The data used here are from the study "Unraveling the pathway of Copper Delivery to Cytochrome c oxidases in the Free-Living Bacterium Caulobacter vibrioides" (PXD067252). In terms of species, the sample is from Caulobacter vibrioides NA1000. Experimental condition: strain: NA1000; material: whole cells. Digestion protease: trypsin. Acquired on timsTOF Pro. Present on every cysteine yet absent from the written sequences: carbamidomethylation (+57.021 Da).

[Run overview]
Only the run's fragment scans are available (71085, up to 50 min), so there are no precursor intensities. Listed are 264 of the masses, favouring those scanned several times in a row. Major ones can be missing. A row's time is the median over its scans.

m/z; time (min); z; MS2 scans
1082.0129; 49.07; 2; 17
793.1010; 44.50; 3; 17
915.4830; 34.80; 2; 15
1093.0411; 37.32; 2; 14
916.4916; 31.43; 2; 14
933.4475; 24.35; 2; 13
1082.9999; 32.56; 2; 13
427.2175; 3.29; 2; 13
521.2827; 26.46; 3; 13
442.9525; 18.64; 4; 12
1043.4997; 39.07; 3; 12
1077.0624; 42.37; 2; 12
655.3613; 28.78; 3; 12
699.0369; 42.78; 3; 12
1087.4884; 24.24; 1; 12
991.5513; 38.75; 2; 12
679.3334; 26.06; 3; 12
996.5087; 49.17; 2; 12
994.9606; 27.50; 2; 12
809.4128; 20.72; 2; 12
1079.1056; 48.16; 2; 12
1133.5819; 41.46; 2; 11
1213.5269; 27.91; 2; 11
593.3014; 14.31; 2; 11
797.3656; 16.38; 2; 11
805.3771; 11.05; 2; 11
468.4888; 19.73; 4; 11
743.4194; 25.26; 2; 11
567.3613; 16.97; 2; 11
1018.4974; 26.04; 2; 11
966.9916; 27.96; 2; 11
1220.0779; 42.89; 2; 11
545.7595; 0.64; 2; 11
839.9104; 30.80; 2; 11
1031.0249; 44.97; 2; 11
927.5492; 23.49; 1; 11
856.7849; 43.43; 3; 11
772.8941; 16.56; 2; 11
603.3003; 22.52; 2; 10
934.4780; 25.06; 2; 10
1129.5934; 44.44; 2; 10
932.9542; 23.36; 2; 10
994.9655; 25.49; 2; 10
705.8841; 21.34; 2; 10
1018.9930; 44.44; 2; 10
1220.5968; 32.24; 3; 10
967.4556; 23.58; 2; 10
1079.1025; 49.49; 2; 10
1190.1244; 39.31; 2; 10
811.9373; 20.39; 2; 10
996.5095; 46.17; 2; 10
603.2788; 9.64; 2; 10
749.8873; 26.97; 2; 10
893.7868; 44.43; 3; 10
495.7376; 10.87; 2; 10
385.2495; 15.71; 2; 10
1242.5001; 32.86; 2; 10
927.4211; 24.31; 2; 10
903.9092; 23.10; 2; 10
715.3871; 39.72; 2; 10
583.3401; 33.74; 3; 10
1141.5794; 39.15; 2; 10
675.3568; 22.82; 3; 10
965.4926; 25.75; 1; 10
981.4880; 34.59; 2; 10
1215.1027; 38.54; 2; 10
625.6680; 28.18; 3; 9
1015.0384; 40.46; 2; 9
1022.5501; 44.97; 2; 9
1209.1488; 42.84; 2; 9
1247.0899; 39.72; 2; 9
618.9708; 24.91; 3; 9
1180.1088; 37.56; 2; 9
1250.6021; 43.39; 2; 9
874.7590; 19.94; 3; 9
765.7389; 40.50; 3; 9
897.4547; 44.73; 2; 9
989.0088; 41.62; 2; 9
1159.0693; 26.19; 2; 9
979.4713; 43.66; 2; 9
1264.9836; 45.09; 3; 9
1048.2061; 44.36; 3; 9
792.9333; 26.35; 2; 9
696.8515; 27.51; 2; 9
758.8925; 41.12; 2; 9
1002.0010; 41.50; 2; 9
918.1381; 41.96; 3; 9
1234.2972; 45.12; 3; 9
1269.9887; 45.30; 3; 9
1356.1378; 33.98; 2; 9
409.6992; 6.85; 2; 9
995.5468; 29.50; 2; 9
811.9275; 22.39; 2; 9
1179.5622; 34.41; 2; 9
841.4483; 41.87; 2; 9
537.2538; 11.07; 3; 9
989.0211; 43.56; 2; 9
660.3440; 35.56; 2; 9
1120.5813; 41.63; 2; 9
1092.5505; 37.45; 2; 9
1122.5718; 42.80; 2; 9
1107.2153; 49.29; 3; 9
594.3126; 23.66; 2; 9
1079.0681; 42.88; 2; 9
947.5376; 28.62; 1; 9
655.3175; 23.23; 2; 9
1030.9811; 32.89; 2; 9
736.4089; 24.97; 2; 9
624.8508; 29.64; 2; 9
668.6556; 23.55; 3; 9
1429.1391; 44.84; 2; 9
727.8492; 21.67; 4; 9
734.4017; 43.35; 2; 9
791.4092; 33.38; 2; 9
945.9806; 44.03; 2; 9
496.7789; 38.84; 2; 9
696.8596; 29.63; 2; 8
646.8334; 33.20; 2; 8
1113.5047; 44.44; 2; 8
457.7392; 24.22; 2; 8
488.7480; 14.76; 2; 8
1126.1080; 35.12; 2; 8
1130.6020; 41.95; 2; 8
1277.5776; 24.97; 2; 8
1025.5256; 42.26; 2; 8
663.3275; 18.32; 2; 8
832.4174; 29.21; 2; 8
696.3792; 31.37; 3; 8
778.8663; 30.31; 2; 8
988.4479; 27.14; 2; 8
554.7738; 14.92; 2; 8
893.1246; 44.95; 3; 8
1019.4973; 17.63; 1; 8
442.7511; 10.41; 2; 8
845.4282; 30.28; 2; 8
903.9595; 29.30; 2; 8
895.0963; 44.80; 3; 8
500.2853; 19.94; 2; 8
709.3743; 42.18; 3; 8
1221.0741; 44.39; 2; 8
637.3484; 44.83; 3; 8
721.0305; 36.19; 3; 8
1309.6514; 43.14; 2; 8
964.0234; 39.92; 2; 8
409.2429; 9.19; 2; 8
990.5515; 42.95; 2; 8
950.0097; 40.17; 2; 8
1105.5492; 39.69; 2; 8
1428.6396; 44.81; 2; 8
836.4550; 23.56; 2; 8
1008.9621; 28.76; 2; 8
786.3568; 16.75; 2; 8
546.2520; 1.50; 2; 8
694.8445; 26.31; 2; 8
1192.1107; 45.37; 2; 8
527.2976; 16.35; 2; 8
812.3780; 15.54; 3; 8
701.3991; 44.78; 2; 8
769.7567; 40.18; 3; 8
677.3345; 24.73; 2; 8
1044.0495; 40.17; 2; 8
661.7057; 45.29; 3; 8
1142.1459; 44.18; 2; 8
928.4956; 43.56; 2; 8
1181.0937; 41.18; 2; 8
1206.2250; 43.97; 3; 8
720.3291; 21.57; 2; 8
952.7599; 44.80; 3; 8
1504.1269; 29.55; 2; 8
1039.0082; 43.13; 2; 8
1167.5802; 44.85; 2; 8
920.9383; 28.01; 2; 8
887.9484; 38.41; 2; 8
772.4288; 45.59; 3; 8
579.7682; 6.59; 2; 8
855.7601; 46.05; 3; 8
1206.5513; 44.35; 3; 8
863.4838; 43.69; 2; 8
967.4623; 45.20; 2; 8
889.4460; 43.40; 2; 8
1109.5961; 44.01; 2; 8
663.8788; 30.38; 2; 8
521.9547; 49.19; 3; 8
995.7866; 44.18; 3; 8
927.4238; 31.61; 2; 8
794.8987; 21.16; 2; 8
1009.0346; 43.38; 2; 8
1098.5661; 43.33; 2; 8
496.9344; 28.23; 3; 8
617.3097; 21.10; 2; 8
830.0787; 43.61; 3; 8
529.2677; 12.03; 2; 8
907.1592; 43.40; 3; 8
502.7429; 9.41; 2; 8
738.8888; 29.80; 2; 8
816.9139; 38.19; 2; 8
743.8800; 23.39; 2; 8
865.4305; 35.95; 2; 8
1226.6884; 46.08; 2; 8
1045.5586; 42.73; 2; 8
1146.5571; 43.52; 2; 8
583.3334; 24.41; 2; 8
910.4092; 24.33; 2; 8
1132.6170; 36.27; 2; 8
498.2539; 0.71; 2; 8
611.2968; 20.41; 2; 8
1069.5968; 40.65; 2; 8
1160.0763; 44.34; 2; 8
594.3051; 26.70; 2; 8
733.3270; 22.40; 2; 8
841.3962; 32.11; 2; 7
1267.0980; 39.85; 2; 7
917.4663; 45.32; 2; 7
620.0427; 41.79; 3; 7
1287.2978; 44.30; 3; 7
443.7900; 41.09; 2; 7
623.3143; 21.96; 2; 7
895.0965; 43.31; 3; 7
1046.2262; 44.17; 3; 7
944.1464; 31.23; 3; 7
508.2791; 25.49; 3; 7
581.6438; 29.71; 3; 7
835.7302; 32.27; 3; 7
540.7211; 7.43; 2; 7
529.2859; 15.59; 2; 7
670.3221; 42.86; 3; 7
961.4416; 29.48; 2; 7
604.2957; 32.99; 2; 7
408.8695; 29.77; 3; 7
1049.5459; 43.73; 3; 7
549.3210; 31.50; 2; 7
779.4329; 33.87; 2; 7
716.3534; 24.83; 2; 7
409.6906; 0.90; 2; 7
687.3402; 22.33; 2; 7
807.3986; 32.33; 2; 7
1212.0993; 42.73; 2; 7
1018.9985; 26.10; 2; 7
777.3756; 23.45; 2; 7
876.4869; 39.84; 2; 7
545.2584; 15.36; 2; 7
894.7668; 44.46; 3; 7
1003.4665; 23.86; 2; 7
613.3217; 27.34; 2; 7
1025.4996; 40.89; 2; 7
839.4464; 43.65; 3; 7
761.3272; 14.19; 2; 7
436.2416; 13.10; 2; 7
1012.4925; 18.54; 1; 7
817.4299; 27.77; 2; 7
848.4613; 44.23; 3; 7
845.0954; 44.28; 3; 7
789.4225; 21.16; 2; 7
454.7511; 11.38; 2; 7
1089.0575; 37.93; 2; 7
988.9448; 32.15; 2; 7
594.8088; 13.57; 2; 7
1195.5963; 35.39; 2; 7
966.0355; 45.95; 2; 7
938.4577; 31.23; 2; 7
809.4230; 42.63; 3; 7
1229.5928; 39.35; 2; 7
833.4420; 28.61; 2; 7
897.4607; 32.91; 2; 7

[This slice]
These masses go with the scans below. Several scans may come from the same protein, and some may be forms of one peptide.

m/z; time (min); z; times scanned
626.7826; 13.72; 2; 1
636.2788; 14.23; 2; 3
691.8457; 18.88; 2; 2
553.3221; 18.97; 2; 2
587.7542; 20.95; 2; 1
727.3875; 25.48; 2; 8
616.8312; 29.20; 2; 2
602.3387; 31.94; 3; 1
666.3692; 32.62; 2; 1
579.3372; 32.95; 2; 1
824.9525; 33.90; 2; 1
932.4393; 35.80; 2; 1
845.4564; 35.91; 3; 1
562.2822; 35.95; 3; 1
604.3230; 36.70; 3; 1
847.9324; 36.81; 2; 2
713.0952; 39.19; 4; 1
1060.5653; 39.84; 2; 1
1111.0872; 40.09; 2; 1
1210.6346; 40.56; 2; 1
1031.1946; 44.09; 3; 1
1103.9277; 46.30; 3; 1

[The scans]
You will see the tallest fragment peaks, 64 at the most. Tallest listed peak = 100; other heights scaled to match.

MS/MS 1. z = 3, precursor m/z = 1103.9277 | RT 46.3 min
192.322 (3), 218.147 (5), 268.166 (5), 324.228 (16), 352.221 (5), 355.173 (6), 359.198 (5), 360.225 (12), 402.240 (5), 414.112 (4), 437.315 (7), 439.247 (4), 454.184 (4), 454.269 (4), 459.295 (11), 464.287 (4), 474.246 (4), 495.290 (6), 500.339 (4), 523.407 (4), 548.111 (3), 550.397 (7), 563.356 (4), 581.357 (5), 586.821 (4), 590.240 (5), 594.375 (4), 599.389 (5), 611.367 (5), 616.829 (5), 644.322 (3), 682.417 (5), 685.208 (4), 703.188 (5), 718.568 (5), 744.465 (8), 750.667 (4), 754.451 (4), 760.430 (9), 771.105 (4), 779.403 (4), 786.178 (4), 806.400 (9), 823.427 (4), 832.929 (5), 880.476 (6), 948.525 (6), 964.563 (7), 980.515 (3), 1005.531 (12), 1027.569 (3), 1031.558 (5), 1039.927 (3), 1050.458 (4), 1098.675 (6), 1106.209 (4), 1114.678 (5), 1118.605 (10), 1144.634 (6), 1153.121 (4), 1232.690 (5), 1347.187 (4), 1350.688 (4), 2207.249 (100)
Ranking:
- IATVTLGSFGAATIDSSALTTVNLSGTGTSLGIGR, probability 60%
- anything else, probability 40%
Fragment matches:
268.166 → b3-18
402.240 → y4
581.357 → b6-18
616.829 → y13^2
760.430 → y8
1005.531 → y11
1118.605 → y12
1347.187 → y29-18^2

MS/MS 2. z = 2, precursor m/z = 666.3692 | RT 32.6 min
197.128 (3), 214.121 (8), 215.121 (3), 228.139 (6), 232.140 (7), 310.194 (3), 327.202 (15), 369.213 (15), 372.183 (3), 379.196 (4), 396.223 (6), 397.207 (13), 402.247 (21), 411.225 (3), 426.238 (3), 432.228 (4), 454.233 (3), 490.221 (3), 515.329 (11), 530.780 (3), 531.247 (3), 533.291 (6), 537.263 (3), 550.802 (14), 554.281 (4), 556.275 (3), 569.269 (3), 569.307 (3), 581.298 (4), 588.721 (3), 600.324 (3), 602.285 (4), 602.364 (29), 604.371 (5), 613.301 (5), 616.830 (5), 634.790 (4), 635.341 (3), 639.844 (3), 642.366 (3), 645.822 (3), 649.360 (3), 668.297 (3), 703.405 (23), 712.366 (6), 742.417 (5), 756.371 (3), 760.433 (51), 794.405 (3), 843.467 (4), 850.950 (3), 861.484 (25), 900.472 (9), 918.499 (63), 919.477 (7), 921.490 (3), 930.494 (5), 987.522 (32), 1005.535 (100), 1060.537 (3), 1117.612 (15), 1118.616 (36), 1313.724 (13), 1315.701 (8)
Ranking:
- VNLSGTGTSLGIGR, probability 99%
Fragment matches:
214.121 → b2
232.140 → y2
327.202 → b3
396.223 → b4-18
397.207 → b4-17
402.247 → y4
454.233 → b5-17
515.329 → y5
550.802 → y12-18^2
602.364 → y6
616.830 → y13^2
703.405 → y7
712.366 → b8-18
742.417 → y8-18
760.433 → y8
843.467 → y9-18
861.484 → y9
900.472 → y10-18
918.499 → y10
930.494 → b10
987.522 → b11
1005.535 → y11
1118.616 → y12

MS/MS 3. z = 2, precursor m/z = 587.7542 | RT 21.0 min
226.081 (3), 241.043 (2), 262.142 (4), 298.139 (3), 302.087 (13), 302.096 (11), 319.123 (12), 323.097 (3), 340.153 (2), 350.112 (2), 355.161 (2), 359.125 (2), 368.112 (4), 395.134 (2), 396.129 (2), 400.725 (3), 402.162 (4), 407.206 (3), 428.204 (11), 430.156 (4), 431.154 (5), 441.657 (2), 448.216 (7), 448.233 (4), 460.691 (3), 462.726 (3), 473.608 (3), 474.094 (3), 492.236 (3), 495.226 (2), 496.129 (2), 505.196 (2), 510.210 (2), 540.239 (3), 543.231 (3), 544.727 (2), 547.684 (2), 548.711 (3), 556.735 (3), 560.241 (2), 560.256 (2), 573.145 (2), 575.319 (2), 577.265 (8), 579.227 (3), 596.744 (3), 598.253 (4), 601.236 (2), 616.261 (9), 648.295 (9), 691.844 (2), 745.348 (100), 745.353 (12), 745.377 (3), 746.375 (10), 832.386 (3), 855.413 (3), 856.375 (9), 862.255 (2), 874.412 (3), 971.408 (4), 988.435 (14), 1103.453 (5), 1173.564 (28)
Ranking:
- ADDQPAEWDK, probability 99%
Fragment matches:
262.142 → y2
298.139 → internal PAE
302.096 → b3
402.162 → a4
428.204 → y7-18^2
430.156 → b4
431.154 → internal EWD
448.216 → y3
543.231 → y9-18^2
560.241 → y4-17
577.265 → y4
598.253 → b6
648.295 → y5
745.353 → y6
855.413 → y7-18
856.375 → y7-17
971.408 → y8-17
988.435 → y8
1103.453 → y9

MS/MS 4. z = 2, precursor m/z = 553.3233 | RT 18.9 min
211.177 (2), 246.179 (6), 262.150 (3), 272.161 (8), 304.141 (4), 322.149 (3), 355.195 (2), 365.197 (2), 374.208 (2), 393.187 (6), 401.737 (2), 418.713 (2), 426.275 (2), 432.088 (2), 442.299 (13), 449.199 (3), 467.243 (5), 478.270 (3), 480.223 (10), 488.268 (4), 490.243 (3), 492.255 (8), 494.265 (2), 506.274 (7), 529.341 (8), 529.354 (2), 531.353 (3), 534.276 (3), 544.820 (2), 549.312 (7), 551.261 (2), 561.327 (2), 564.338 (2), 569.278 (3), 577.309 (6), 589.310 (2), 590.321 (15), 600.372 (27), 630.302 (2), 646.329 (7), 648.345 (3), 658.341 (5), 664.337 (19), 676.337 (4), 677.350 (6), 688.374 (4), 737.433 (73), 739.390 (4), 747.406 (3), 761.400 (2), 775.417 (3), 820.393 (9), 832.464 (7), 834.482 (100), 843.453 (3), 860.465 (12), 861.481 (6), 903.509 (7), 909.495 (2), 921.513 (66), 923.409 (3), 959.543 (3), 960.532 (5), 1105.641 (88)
Ranking:
- AISPHASPVVK, probability 99%
Fragment matches:
246.179 → y2
272.161 → b3
304.141 → internal SPH-18
322.149 → internal SPH
393.187 → internal SPHA
442.299 → y4
488.268 → b5-18
490.243 → internal PHASP
506.274 → b5
529.341 → y5
549.312 → a6
577.309 → b6
589.310 → internal PHASPV
600.372 → y6
646.329 → b7-18
664.337 → b7
737.433 → y7
761.400 → b8
832.464 → a9
834.482 → y8
860.465 → b9
903.509 → y9-18
921.513 → y9
959.543 → b10
1105.641 → p

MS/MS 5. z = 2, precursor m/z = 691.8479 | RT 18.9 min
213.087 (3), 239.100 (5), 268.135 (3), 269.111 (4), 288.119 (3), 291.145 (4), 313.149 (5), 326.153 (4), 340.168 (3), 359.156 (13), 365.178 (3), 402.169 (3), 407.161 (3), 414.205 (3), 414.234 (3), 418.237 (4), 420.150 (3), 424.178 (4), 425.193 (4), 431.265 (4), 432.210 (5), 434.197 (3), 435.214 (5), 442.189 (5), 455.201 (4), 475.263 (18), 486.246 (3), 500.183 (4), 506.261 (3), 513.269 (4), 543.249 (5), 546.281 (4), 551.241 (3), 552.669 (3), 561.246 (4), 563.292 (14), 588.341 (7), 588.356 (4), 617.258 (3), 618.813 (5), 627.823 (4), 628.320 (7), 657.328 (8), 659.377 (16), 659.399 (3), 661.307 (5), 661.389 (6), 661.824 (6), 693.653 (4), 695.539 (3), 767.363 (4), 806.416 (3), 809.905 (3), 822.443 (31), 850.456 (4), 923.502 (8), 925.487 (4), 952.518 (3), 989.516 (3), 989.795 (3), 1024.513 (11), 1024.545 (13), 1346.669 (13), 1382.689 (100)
Ranking:
- AGETTTYALGKDR, probability 99%
Fragment matches:
288.119 → internal GET
359.156 → b4
414.234 → internal LGKD
418.237 → y3
442.189 → b5-18
475.263 → y4
543.249 → b6-18
561.246 → b6
563.292 → y10^2
588.341 → y5
618.813 → y11-18^2
627.823 → y11^2
659.377 → y6
822.443 → y7
923.502 → y8
1024.545 → y9
1382.689 → p

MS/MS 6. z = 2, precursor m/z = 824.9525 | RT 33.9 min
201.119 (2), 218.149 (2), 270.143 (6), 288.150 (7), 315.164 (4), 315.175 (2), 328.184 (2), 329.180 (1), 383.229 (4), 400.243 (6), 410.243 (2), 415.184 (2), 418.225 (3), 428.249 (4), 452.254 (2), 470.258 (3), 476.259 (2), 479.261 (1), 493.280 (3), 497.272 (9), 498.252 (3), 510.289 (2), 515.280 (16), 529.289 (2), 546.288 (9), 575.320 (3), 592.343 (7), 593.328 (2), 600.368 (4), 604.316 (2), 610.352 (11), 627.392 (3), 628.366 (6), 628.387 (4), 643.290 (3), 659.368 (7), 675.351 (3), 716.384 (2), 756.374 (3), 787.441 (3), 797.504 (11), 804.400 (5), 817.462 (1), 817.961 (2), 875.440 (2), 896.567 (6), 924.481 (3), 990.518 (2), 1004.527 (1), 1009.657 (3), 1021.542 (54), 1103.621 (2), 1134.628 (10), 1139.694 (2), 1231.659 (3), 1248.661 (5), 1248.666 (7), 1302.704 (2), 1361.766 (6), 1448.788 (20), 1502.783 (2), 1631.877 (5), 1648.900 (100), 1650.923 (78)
Ranking:
- TVSINIPHQLGAAEAK, probability 99%
Fragment matches:
218.149 → y2
270.143 → b3-18
288.150 → b3
315.164 → internal SIN
329.180 → y3-18
383.229 → b4-18
418.225 → y4
428.249 → internal SINI
476.259 → internal IPHQ
497.272 → b5-18
498.252 → b5-17
515.280 → b5
546.288 → y6
600.368 → a6
604.316 → internal PHQLGA
610.352 → b6-18
628.366 → b6
659.368 → y7
716.384 → b14^2
787.441 → y8
924.481 → y9
990.518 → b9
1004.527 → y10-17
1021.542 → y10
1103.621 → b10
1134.628 → y11
1231.659 → b12
1248.666 → y12
1302.704 → b13
1361.766 → y13
1448.788 → y14
1502.783 → b15
1648.900 → p

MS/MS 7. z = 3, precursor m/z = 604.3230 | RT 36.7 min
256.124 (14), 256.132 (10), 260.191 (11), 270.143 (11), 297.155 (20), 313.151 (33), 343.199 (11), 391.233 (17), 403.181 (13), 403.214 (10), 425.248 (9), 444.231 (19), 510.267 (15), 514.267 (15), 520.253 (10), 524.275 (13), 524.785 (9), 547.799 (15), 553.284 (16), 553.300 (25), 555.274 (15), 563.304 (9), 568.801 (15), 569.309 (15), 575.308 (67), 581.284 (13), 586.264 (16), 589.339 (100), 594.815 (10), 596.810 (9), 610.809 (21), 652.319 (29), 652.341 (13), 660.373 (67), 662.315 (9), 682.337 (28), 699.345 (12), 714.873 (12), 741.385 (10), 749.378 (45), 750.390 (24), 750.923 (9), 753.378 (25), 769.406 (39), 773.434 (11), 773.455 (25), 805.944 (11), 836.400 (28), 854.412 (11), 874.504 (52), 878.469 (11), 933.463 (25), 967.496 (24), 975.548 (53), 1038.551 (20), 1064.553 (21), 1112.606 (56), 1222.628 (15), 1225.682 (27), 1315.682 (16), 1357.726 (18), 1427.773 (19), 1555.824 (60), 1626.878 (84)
Ranking:
- SPAGAAMLHTTIAPTMLK, probability 99%
Fragment matches:
256.132 → b3
270.143 → internal APT
297.155 → internal PAGA
313.151 → b4
391.233 → y3
547.799 → y10-18^2
575.308 → y17^3
586.264 → b7
589.339 → y5
660.373 → y6
699.345 → b8
741.385 → y14-17^2
769.406 → y15-18^2
773.455 → y7
836.400 → b9
874.504 → y8
975.548 → y9
1112.606 → y10
1222.628 → b13
1225.682 → y11
1427.773 → y13
1555.824 → y15
1626.878 → y16

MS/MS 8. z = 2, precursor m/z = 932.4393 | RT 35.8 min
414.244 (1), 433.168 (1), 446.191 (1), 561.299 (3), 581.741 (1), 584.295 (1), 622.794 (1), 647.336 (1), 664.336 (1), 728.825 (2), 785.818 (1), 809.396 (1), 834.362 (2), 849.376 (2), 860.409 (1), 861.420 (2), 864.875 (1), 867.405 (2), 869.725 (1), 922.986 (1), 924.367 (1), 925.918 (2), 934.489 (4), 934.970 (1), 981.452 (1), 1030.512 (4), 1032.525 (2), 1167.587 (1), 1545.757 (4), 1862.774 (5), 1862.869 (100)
Ranking:
- FLFCEHGLSPDAEVSR, probability 90%
Fragment matches:
561.299 → y5
584.295 → y11^2
728.825 → y13^2
834.362 → b6
860.409 → y8
1030.512 → y10
1167.587 → y11

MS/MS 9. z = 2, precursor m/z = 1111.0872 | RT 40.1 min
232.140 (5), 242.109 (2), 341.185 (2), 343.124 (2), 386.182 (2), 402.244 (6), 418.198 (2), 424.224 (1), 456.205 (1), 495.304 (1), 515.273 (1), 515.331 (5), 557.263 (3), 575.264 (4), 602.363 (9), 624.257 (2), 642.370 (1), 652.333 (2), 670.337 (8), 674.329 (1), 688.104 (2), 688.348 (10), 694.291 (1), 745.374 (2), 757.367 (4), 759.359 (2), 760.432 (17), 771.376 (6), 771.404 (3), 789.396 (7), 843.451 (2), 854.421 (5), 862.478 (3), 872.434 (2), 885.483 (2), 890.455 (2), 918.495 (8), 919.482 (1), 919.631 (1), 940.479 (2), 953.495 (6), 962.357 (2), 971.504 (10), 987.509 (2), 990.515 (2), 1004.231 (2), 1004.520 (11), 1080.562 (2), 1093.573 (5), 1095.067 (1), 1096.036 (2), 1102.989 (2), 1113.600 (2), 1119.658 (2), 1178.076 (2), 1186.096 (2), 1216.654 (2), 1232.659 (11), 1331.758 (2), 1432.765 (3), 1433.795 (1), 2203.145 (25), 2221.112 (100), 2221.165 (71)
Relative to scan 2, this peptide measures about 889.44 Da heavier. The peaks in common include scan 2's y2, y4, y5, y6, y8 and y10. Shifted by that mass: scan 2's b3 to 1216.654 (b12 here).
Ranking:
- TIDSSALTTVNLSGTGTSLGIGR, probability 99%
Fragment matches:
232.140 → y2
402.244 → y4
515.331 → y5
557.263 → b6-18
575.264 → b6
602.363 → y6
670.337 → b7-18
688.348 → b7
760.432 → y8
771.376 → b8-18
789.396 → b8
872.434 → b9-18
890.455 → b9
918.495 → y10
971.504 → b10-18
987.509 → y11-18
1216.654 → b12
1232.659 → y13
1432.765 → y15
2221.165 → p

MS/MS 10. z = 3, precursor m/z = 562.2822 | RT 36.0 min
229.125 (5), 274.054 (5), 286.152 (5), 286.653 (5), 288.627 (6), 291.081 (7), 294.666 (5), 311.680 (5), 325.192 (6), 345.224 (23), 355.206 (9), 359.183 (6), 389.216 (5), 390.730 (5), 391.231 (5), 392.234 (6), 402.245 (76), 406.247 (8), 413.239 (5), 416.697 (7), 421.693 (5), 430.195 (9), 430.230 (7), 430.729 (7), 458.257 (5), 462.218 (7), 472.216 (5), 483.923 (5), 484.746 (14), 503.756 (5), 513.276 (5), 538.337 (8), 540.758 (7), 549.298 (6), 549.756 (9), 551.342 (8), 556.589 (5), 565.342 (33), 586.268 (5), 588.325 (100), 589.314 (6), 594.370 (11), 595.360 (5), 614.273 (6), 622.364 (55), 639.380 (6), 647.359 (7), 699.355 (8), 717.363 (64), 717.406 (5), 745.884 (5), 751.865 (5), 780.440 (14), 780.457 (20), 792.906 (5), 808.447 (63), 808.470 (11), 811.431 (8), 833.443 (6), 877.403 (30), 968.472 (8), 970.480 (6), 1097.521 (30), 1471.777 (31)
Ranking:
- TPRPLGWCEWGVAR, probability 99%
Fragment matches:
286.152 → y5-17^2
294.666 → y5^2
345.224 → y3
355.206 → b3
359.183 → y6^2
402.245 → y4
430.195 → y7-18^2
472.216 → internal EWGV
484.746 → b8^2
540.758 → b9-17^2
565.342 → b5
588.325 → y5
594.370 → a6
614.273 → internal PLGWC
622.364 → b6
699.355 → y6-18
717.363 → y6
808.447 → b7
877.403 → y7
968.472 → b8
1097.521 → b9

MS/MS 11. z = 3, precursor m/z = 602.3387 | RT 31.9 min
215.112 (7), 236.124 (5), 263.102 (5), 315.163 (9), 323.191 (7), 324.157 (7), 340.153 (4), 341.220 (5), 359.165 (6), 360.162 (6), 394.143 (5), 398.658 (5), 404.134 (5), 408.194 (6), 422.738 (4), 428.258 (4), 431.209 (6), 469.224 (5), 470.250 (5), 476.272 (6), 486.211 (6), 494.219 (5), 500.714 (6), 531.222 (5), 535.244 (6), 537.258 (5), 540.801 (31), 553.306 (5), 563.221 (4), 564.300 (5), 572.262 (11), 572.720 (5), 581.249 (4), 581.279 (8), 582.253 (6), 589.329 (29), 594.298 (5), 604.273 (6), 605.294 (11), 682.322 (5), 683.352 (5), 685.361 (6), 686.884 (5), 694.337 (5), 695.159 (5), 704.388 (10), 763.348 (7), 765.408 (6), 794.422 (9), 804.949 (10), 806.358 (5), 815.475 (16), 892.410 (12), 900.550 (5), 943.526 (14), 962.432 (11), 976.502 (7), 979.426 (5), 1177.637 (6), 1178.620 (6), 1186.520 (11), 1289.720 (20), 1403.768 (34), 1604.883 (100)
Against scan 6, this peptide measures about 156.10 Da heavier. Shifted by that mass: that scan's y7 to 815.475 (y8 here), y8 to 943.526 (y9 here), y10 to 1177.637 (y11 here), y14 to 1604.883 (y15 here).
Ranking:
- TVSINIPHQLGAAEAKR, probability 90%
Fragment matches:
323.191 → y6^2
341.220 → internal INI
422.738 → b8-18^2
540.801 → y10^2
589.329 → y11^2
685.361 → y7-17
794.422 → y15-17^2
815.475 → y8
943.526 → y9
1177.637 → y11
1604.883 → y15

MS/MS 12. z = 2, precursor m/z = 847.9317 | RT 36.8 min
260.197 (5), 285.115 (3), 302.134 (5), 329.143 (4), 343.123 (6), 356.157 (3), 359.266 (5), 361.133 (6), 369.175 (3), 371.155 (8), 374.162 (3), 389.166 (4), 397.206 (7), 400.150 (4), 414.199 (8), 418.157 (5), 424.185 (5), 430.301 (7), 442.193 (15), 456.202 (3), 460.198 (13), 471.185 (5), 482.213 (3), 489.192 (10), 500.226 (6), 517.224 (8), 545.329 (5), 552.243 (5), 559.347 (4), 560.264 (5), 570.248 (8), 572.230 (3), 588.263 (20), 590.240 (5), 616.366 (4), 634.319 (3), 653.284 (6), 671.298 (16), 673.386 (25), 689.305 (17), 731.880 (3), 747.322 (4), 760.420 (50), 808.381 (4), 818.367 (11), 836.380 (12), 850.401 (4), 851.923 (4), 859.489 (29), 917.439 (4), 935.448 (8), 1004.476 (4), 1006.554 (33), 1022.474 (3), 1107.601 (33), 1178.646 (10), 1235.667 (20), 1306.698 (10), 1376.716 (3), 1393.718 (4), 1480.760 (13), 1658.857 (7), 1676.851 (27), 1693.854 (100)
Ranking:
- VDSSAGATFVSGADAVIK, probability 99%
Fragment matches:
260.197 → y2
302.134 → b3
359.266 → y3
361.133 → internal DSSA
371.155 → b4-18
389.166 → b4
430.301 → y4
442.193 → b5-18
460.198 → b5
517.224 → b6
545.329 → y5
560.264 → a7
570.248 → b7-18
588.263 → b7
616.366 → y6
671.298 → b8-18
673.386 → y7
689.305 → b8
731.880 → y16-18^2
760.420 → y8
808.381 → a9
818.367 → b9-18
836.380 → b9
859.489 → y9
917.439 → b10-18
935.448 → b10
1004.476 → b11-18
1006.554 → y10
1022.474 → b11
1107.601 → y11
1178.646 → y12
1235.667 → y13
1306.698 → y14
1376.716 → y15-17
1393.718 → y15
1480.760 → y16

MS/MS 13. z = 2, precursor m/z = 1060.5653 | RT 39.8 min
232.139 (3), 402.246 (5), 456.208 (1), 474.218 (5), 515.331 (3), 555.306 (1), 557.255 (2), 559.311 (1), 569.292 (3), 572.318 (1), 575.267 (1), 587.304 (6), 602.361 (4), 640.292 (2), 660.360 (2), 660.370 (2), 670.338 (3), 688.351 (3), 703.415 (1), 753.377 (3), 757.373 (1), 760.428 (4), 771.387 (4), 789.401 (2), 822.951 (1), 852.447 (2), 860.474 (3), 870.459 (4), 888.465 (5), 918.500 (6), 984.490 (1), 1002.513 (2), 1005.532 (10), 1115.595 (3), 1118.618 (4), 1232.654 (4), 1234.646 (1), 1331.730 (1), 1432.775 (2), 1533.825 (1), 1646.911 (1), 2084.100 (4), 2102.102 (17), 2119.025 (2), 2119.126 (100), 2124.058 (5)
Compared with scan 9, this peptide measures about 101.04 Da lighter. The peaks in common include scan 9's y2, y4, y5, y6, y8, y10, y13 and y15. Shifted by that mass: scan 9's b6 to 474.218 (b5 here), b7 to 587.304 (b6 here), b8 to 688.351 (b7 here), b9 to 789.401 (b8 here), b12 to 1115.595 (b11 here).
Ranking:
- IDSSALTTVNLSGTGTSLGIGR, probability 99%
Fragment matches:
232.139 → y2
402.246 → y4
456.208 → b5-18
474.218 → b5
515.331 → y5
559.311 → a6
569.292 → b6-18
587.304 → b6
602.361 → y6
660.360 → a7
670.338 → b7-18
688.351 → b7
703.415 → y7
760.428 → y8
771.387 → b8-18
789.401 → b8
860.474 → a9
870.459 → b9-18
888.465 → b9
918.500 → y10
984.490 → b10-18
1002.513 → b10
1005.532 → y11
1115.595 → b11
1118.618 → y12
1232.654 → y13
1331.730 → y14
1432.775 → y15
1533.825 → y16
1646.911 → y17

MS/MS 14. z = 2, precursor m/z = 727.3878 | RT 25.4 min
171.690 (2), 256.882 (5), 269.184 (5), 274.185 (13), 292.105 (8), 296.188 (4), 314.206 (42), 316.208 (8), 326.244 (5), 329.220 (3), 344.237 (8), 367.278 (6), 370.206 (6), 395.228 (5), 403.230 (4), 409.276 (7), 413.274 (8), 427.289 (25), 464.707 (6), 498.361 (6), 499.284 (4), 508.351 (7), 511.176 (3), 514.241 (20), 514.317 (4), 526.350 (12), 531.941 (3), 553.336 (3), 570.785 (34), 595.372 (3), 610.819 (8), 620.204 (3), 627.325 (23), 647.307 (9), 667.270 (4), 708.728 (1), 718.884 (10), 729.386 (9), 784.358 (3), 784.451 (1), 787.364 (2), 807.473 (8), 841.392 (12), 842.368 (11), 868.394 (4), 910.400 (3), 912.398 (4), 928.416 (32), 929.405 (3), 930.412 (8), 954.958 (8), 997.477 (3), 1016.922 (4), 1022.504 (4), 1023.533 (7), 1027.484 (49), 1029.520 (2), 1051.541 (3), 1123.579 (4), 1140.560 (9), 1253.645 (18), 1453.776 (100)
Ranking:
- TVIIVSGHDEEVR, probability 99%
Fragment matches:
274.185 → y2
314.206 → b3
326.244 → internal VII
395.228 → b8-18^2
403.230 → y3
409.276 → b4-18
413.274 → internal IIVS
427.289 → b4
464.707 → y8^2
498.361 → a5
508.351 → b5-18
511.176 → internal HDEE
514.241 → y9^2
526.350 → b5
570.785 → y10^2
595.372 → b6-18
627.325 → y11^2
647.307 → y5
718.884 → p-17^2
784.358 → y6
807.473 → b8
841.392 → y7
910.400 → y8-18
928.416 → y8
1027.484 → y9
1051.541 → b10
1140.560 → y10
1253.645 → y11

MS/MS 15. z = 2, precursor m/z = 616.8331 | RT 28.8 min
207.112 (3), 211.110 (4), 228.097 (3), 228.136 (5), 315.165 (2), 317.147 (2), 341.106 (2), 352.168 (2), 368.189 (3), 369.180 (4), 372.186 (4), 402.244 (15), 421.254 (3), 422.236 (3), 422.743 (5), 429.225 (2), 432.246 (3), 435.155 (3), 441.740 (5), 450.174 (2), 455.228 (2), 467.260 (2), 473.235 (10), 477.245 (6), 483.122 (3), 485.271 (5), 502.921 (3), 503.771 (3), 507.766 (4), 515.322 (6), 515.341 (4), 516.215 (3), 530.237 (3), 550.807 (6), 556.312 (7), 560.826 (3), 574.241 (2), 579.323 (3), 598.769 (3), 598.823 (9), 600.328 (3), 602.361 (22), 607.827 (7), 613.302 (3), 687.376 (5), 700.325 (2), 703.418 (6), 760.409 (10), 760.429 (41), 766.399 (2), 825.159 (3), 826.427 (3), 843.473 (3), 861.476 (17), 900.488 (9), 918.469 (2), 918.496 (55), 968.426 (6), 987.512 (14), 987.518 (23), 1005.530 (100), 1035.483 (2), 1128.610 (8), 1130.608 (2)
Compared with scan 2, this peptide measures about 99.07 Da lighter. Recurring here: scan 2's y4, y6, y8, y9, y10 and y11. Moved by the same mass: that scan's b3 to 228.136 (b2 here).
Ranking:
- NLSGTGTSLGIGR, probability 99%
Fragment matches:
228.136 → b2
315.165 → b3
317.147 → internal GTGT
372.186 → b4
402.244 → y4
422.236 → y9-18^2
455.228 → b5-18
473.235 → b5
550.807 → y12-18^2
602.361 → y6
607.827 → p-18^2
700.325 → b8-18
760.429 → y8
843.473 → y9-18
861.476 → y9
900.488 → y10-18
918.496 → y10
987.518 → y11-18
1005.530 → y11

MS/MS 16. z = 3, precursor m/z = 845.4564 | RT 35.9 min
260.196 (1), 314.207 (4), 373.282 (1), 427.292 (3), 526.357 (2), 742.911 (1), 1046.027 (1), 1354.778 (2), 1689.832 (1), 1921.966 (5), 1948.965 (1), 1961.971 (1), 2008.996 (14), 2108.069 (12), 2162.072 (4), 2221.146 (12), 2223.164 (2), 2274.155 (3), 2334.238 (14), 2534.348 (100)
Compared with scan 14, this peptide measures about 1080.59 Da heavier. The peaks in common include that scan's b3, b4 and b5. Moved by the same mass: that scan's y2 to 1354.778 (y14 here), y7 to 1921.966 (y19 here), y8 to 2008.996 (y20 here), y9 to 2108.069 (y21 here), y10 to 2221.146 (y22 here).
Ranking:
- TVIIVSGHDEEVRGEGAQAAAALLK, probability 90%
Fragment matches:
260.196 → y2
314.207 → b3
373.282 → y3
427.292 → b4
526.357 → b5
1046.027 → b21^2
1354.778 → y14
1921.966 → y19
1948.965 → b19
2008.996 → y20
2108.069 → y21
2162.072 → b22
2221.146 → y22
2334.238 → y23
2534.348 → p

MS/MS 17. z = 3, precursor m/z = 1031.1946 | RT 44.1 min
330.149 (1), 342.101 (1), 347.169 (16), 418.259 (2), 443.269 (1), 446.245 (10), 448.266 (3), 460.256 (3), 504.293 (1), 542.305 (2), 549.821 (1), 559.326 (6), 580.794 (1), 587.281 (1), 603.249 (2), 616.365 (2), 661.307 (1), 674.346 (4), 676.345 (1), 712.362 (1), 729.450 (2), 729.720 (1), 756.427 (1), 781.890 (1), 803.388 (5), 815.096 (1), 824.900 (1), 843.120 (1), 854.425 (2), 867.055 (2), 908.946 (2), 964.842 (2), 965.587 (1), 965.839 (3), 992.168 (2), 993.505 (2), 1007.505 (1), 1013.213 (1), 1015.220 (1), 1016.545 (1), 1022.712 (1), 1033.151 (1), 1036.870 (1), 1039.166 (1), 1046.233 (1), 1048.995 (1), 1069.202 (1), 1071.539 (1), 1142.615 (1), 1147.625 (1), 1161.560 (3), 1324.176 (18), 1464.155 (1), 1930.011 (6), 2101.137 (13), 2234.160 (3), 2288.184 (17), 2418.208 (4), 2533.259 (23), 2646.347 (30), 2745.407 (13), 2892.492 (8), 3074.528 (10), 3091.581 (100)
Ranking:
- AQFVLDEGMAVVADHPVTNEPAAIIGVAEK, probability 90%
Fragment matches:
330.149 → b3-17
347.169 → b3
446.245 → b4
542.305 → b5-17
559.326 → b5
616.365 → y6
674.346 → b6
729.450 → y7
803.388 → b7
1161.560 → b11
2101.137 → y21
2418.208 → y24
2533.259 → y25
2646.347 → b26
2745.407 → b27
2892.492 → y28
3091.581 → p

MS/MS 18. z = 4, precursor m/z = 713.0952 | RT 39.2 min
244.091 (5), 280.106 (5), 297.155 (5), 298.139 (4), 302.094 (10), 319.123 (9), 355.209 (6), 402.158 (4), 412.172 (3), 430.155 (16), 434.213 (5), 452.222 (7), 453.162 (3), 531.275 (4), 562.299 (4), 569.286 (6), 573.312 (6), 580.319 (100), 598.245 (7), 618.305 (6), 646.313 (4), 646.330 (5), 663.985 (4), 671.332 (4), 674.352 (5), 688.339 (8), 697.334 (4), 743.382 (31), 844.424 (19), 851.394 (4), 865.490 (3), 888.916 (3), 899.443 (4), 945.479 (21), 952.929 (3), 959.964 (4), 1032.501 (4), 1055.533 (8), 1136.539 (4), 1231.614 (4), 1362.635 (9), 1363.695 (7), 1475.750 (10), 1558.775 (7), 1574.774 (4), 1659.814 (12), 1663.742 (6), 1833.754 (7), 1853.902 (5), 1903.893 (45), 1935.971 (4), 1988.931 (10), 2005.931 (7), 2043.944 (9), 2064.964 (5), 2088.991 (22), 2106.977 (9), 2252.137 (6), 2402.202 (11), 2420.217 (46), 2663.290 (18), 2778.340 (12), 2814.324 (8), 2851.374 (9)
Against scan 3, this peptide measures about 1674.86 Da heavier. Recurring here: that scan's b3, b4 and b6. Moved by the same mass: that scan's y4 to 2252.137 (y18 here), y6 to 2420.217 (y20 here), y8 to 2663.290 (y22 here), y9 to 2778.340 (y23 here).
Ranking:
- ADDQPAEWDKLHAWLQTTYPQAHK, probability 99%
Fragment matches:
244.091 → internal DQ
297.155 → internal QPA
298.139 → internal PAE
302.094 → b3
355.209 → y3
402.158 → a4
430.155 → b4
434.213 → internal PQAH
580.319 → y5
598.245 → b6
646.330 → y16^3
743.382 → y6
844.424 → y7
888.916 → b15^2
945.479 → y8
1055.533 → y9-18
1663.742 → b14
2005.931 → b17
2088.991 → b18-18
2106.977 → b18
2252.137 → y18
2402.202 → y20-18
2420.217 → y20
2663.290 → y22
2778.340 → y23

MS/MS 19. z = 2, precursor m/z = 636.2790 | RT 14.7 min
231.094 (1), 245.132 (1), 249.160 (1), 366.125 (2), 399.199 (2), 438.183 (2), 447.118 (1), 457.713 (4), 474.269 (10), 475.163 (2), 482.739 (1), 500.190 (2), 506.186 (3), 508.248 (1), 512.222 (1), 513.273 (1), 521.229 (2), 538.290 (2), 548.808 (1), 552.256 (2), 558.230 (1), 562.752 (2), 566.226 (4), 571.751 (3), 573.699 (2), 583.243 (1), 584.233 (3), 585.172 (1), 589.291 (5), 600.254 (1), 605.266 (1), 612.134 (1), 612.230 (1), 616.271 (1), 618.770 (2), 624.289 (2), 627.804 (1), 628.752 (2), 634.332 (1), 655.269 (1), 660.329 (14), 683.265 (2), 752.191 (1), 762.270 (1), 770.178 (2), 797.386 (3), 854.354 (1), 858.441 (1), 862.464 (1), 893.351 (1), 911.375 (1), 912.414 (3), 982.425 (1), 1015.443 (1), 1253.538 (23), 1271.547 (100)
Ranking:
- ETEN(+0.98)HADLADR, probability 99%
Fragment matches:
231.094 → b2
399.199 → y7^2
474.269 → y4
475.163 → b4
512.222 → y9-18^2
521.229 → y9^2
562.752 → y10-18^2
571.751 → y10^2
584.233 → a5
589.291 → y5
612.230 → b5
655.269 → a6
660.329 → y6
683.265 → b6
797.386 → y7
893.351 → b8-18
911.375 → b8
912.414 → y8
982.425 → b9
1271.547 → p

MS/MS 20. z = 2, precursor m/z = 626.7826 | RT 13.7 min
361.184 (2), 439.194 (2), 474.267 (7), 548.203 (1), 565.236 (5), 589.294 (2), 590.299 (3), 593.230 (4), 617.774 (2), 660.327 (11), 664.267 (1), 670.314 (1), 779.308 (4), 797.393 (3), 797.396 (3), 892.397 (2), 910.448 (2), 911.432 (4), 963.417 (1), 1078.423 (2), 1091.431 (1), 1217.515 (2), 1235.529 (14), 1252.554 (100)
Compared with scan 19, this peptide measures about 18.99 Da lighter. Shared peaks include scan 19's y4, y5, y6 and y7. Shifted by that mass: scan 19's b5 to 593.230, b6 to 664.267, b9 to 963.417.
Ranking:
- (-18.01)-ETENHADLADR, probability 60%
- anything else, probability 40%
Fragment matches:
361.184 → y3
474.267 → y4
565.236 → a5
589.294 → y5
593.230 → b5
617.774 → p-18^2
660.327 → y6
664.267 → b6
797.393 → y7
911.432 → y8
963.417 → b9
1252.554 → p

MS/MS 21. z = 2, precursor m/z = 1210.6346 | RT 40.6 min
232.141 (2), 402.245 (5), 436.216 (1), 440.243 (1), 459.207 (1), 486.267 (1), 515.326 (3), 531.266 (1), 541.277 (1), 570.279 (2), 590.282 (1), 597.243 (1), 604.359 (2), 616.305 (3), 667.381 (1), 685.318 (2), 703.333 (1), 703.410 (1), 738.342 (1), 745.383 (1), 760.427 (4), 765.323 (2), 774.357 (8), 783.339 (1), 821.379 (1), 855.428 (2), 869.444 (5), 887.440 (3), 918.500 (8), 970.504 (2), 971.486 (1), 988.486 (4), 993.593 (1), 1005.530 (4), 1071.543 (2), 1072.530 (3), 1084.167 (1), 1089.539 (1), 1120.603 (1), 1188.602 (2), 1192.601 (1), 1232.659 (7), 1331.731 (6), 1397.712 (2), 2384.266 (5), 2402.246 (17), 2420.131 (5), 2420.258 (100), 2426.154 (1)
Relative to scan 9, the neutral mass is about 199.09 Da heavier. Recurring here: scan 9's y2, y4, y5, y8, y10 and y13. Moved by the same mass: that scan's b6 to 774.357 (b9 here), b7 to 887.440 (b10 here), b8 to 988.486 (b11 here), b9 to 1089.539 (b12 here).
Ranking:
- GAATIDSSALTTVNLSGTGTSLGIGR, probability 99%
Fragment matches:
232.141 → y2
402.245 → y4
515.326 → y5
616.305 → b7
685.318 → b8-18
703.333 → b8
703.410 → y7
760.427 → y8
774.357 → b9
869.444 → b10-18
887.440 → b10
918.500 → y10
988.486 → b11
1005.530 → y11
1071.543 → b12-18
1089.539 → b12
1188.602 → b13
1232.659 → y13
1331.731 → y14
1397.712 → b15-18
2420.258 → p

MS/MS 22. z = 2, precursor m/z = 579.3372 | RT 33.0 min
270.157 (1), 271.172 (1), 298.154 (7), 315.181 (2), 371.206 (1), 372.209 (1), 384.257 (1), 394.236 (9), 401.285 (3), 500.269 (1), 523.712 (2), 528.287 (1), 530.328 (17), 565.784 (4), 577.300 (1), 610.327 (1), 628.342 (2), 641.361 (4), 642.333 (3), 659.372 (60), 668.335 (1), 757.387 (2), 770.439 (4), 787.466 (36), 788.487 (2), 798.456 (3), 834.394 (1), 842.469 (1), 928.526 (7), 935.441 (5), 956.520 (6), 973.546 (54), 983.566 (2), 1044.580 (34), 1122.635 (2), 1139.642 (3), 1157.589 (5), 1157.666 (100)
Ranking:
- LAWKEEILR, probability 99%
Fragment matches:
271.172 → y2-17
315.181 → internal WK
371.206 → b3
384.257 → y3-17
394.236 → y6^2
401.285 → y3
500.269 → internal KEEI
530.328 → y4
628.342 → b5
641.361 → y5-18
659.372 → y5
757.387 → b6
770.439 → y6-17
787.466 → y6
956.520 → y7-17
973.546 → y7
1044.580 → y8
1157.666 → p

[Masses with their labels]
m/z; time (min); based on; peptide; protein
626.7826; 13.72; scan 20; (-18.01)-ETENHADLADR (uncertain); dksA, if the peptide is right
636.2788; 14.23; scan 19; ETEN(+0.98)HADLADR; dksA
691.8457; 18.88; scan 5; AGETTTYALGKDR; CC_1473
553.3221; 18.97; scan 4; AISPHASPVVK; Carboxypeptidase S (A0A0H3C6J6)
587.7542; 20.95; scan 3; ADDQPAEWDK; Carboxypeptidase S (A0A0H3C6J6)
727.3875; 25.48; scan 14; TVIIVSGHDEEVR; Carboxypeptidase S (A0A0H3C6J6)
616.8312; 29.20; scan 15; NLSGTGTSLGIGR; rsaA
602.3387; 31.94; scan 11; TVSINIPHQLGAAEAKR; Polyhydroxyalkanoic acid system protein (A0A0H3CCJ7)
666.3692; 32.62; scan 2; VNLSGTGTSLGIGR; rsaA
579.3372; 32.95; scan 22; LAWKEEILR; dksA
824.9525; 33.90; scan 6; TVSINIPHQLGAAEAK; Polyhydroxyalkanoic acid system protein (A0A0H3CCJ7)
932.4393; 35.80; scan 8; FLFCEHGLSPDAEVSR; S-adenosylmethionine-dependent methyltransferase (A0A0H3CFD5)
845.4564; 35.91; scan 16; TVIIVSGHDEEVRGEGAQAAAALLK; Carboxypeptidase S (A0A0H3C6J6)
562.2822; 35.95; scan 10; TPRPLGWCEWGVAR; S-adenosylmethionine-dependent methyltransferase (A0A0H3CFD5)
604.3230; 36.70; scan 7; SPAGAAMLHTTIAPTMLK; Carboxypeptidase S (A0A0H3C6J6)
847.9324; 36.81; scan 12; VDSSAGATFVSGADAVIK; rsaA
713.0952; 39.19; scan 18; ADDQPAEWDKLHAWLQTTYPQAHK; Carboxypeptidase S (A0A0H3C6J6)
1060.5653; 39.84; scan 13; IDSSALTTVNLSGTGTSLGIGR; rsaA
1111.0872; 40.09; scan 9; TIDSSALTTVNLSGTGTSLGIGR; rsaA
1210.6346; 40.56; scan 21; GAATIDSSALTTVNLSGTGTSLGIGR; rsaA
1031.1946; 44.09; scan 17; AQFVLDEGMAVVADHPVTNEPAAIIGVAEK; Carboxypeptidase S (A0A0H3C6J6)
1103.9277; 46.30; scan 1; IATVTLGSFGAATIDSSALTTVNLSGTGTSLGIGR (uncertain); rsaA, if the peptide is right

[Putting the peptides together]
- Scans 2, 9, 12, 13, 15 and 21: 6 peptides of S-layer protein (rsaA, P35828). These scans cover residues 504-529 and 989-1006 of its 1026 residues. Scan 1 may belong here too.
- Scans 3, 4, 7, 14, 16, 17 and 18: 7 peptides of Carboxypeptidase S (CCNA_00773, A0A0H3C6J6). These scans cover residues 72-95, 186-210, 216-245, 300-310 and 330-347 of its 492 residues.
- Scans 6 and 11: 2 peptides of Polyhydroxyalkanoic acid system protein (CCNA_03213, A0A0H3CCJ7). These scans cover residues 4-20 of its 102 residues.
- Scans 8 and 10: 2 peptides of S-adenosylmethionine-dependent methyltransferase (CCNA_03595, A0A0H3CFD5). These scans cover residues 140-155 and 199-212 of its 214 residues.
- Scans 19 and 22: 2 peptides of RNA polymerase-binding transcription factor DksA (dksA, B8H0C0). These scans cover residues 35-43 and 55-65 of its 142 residues. Scan 20 may belong here too.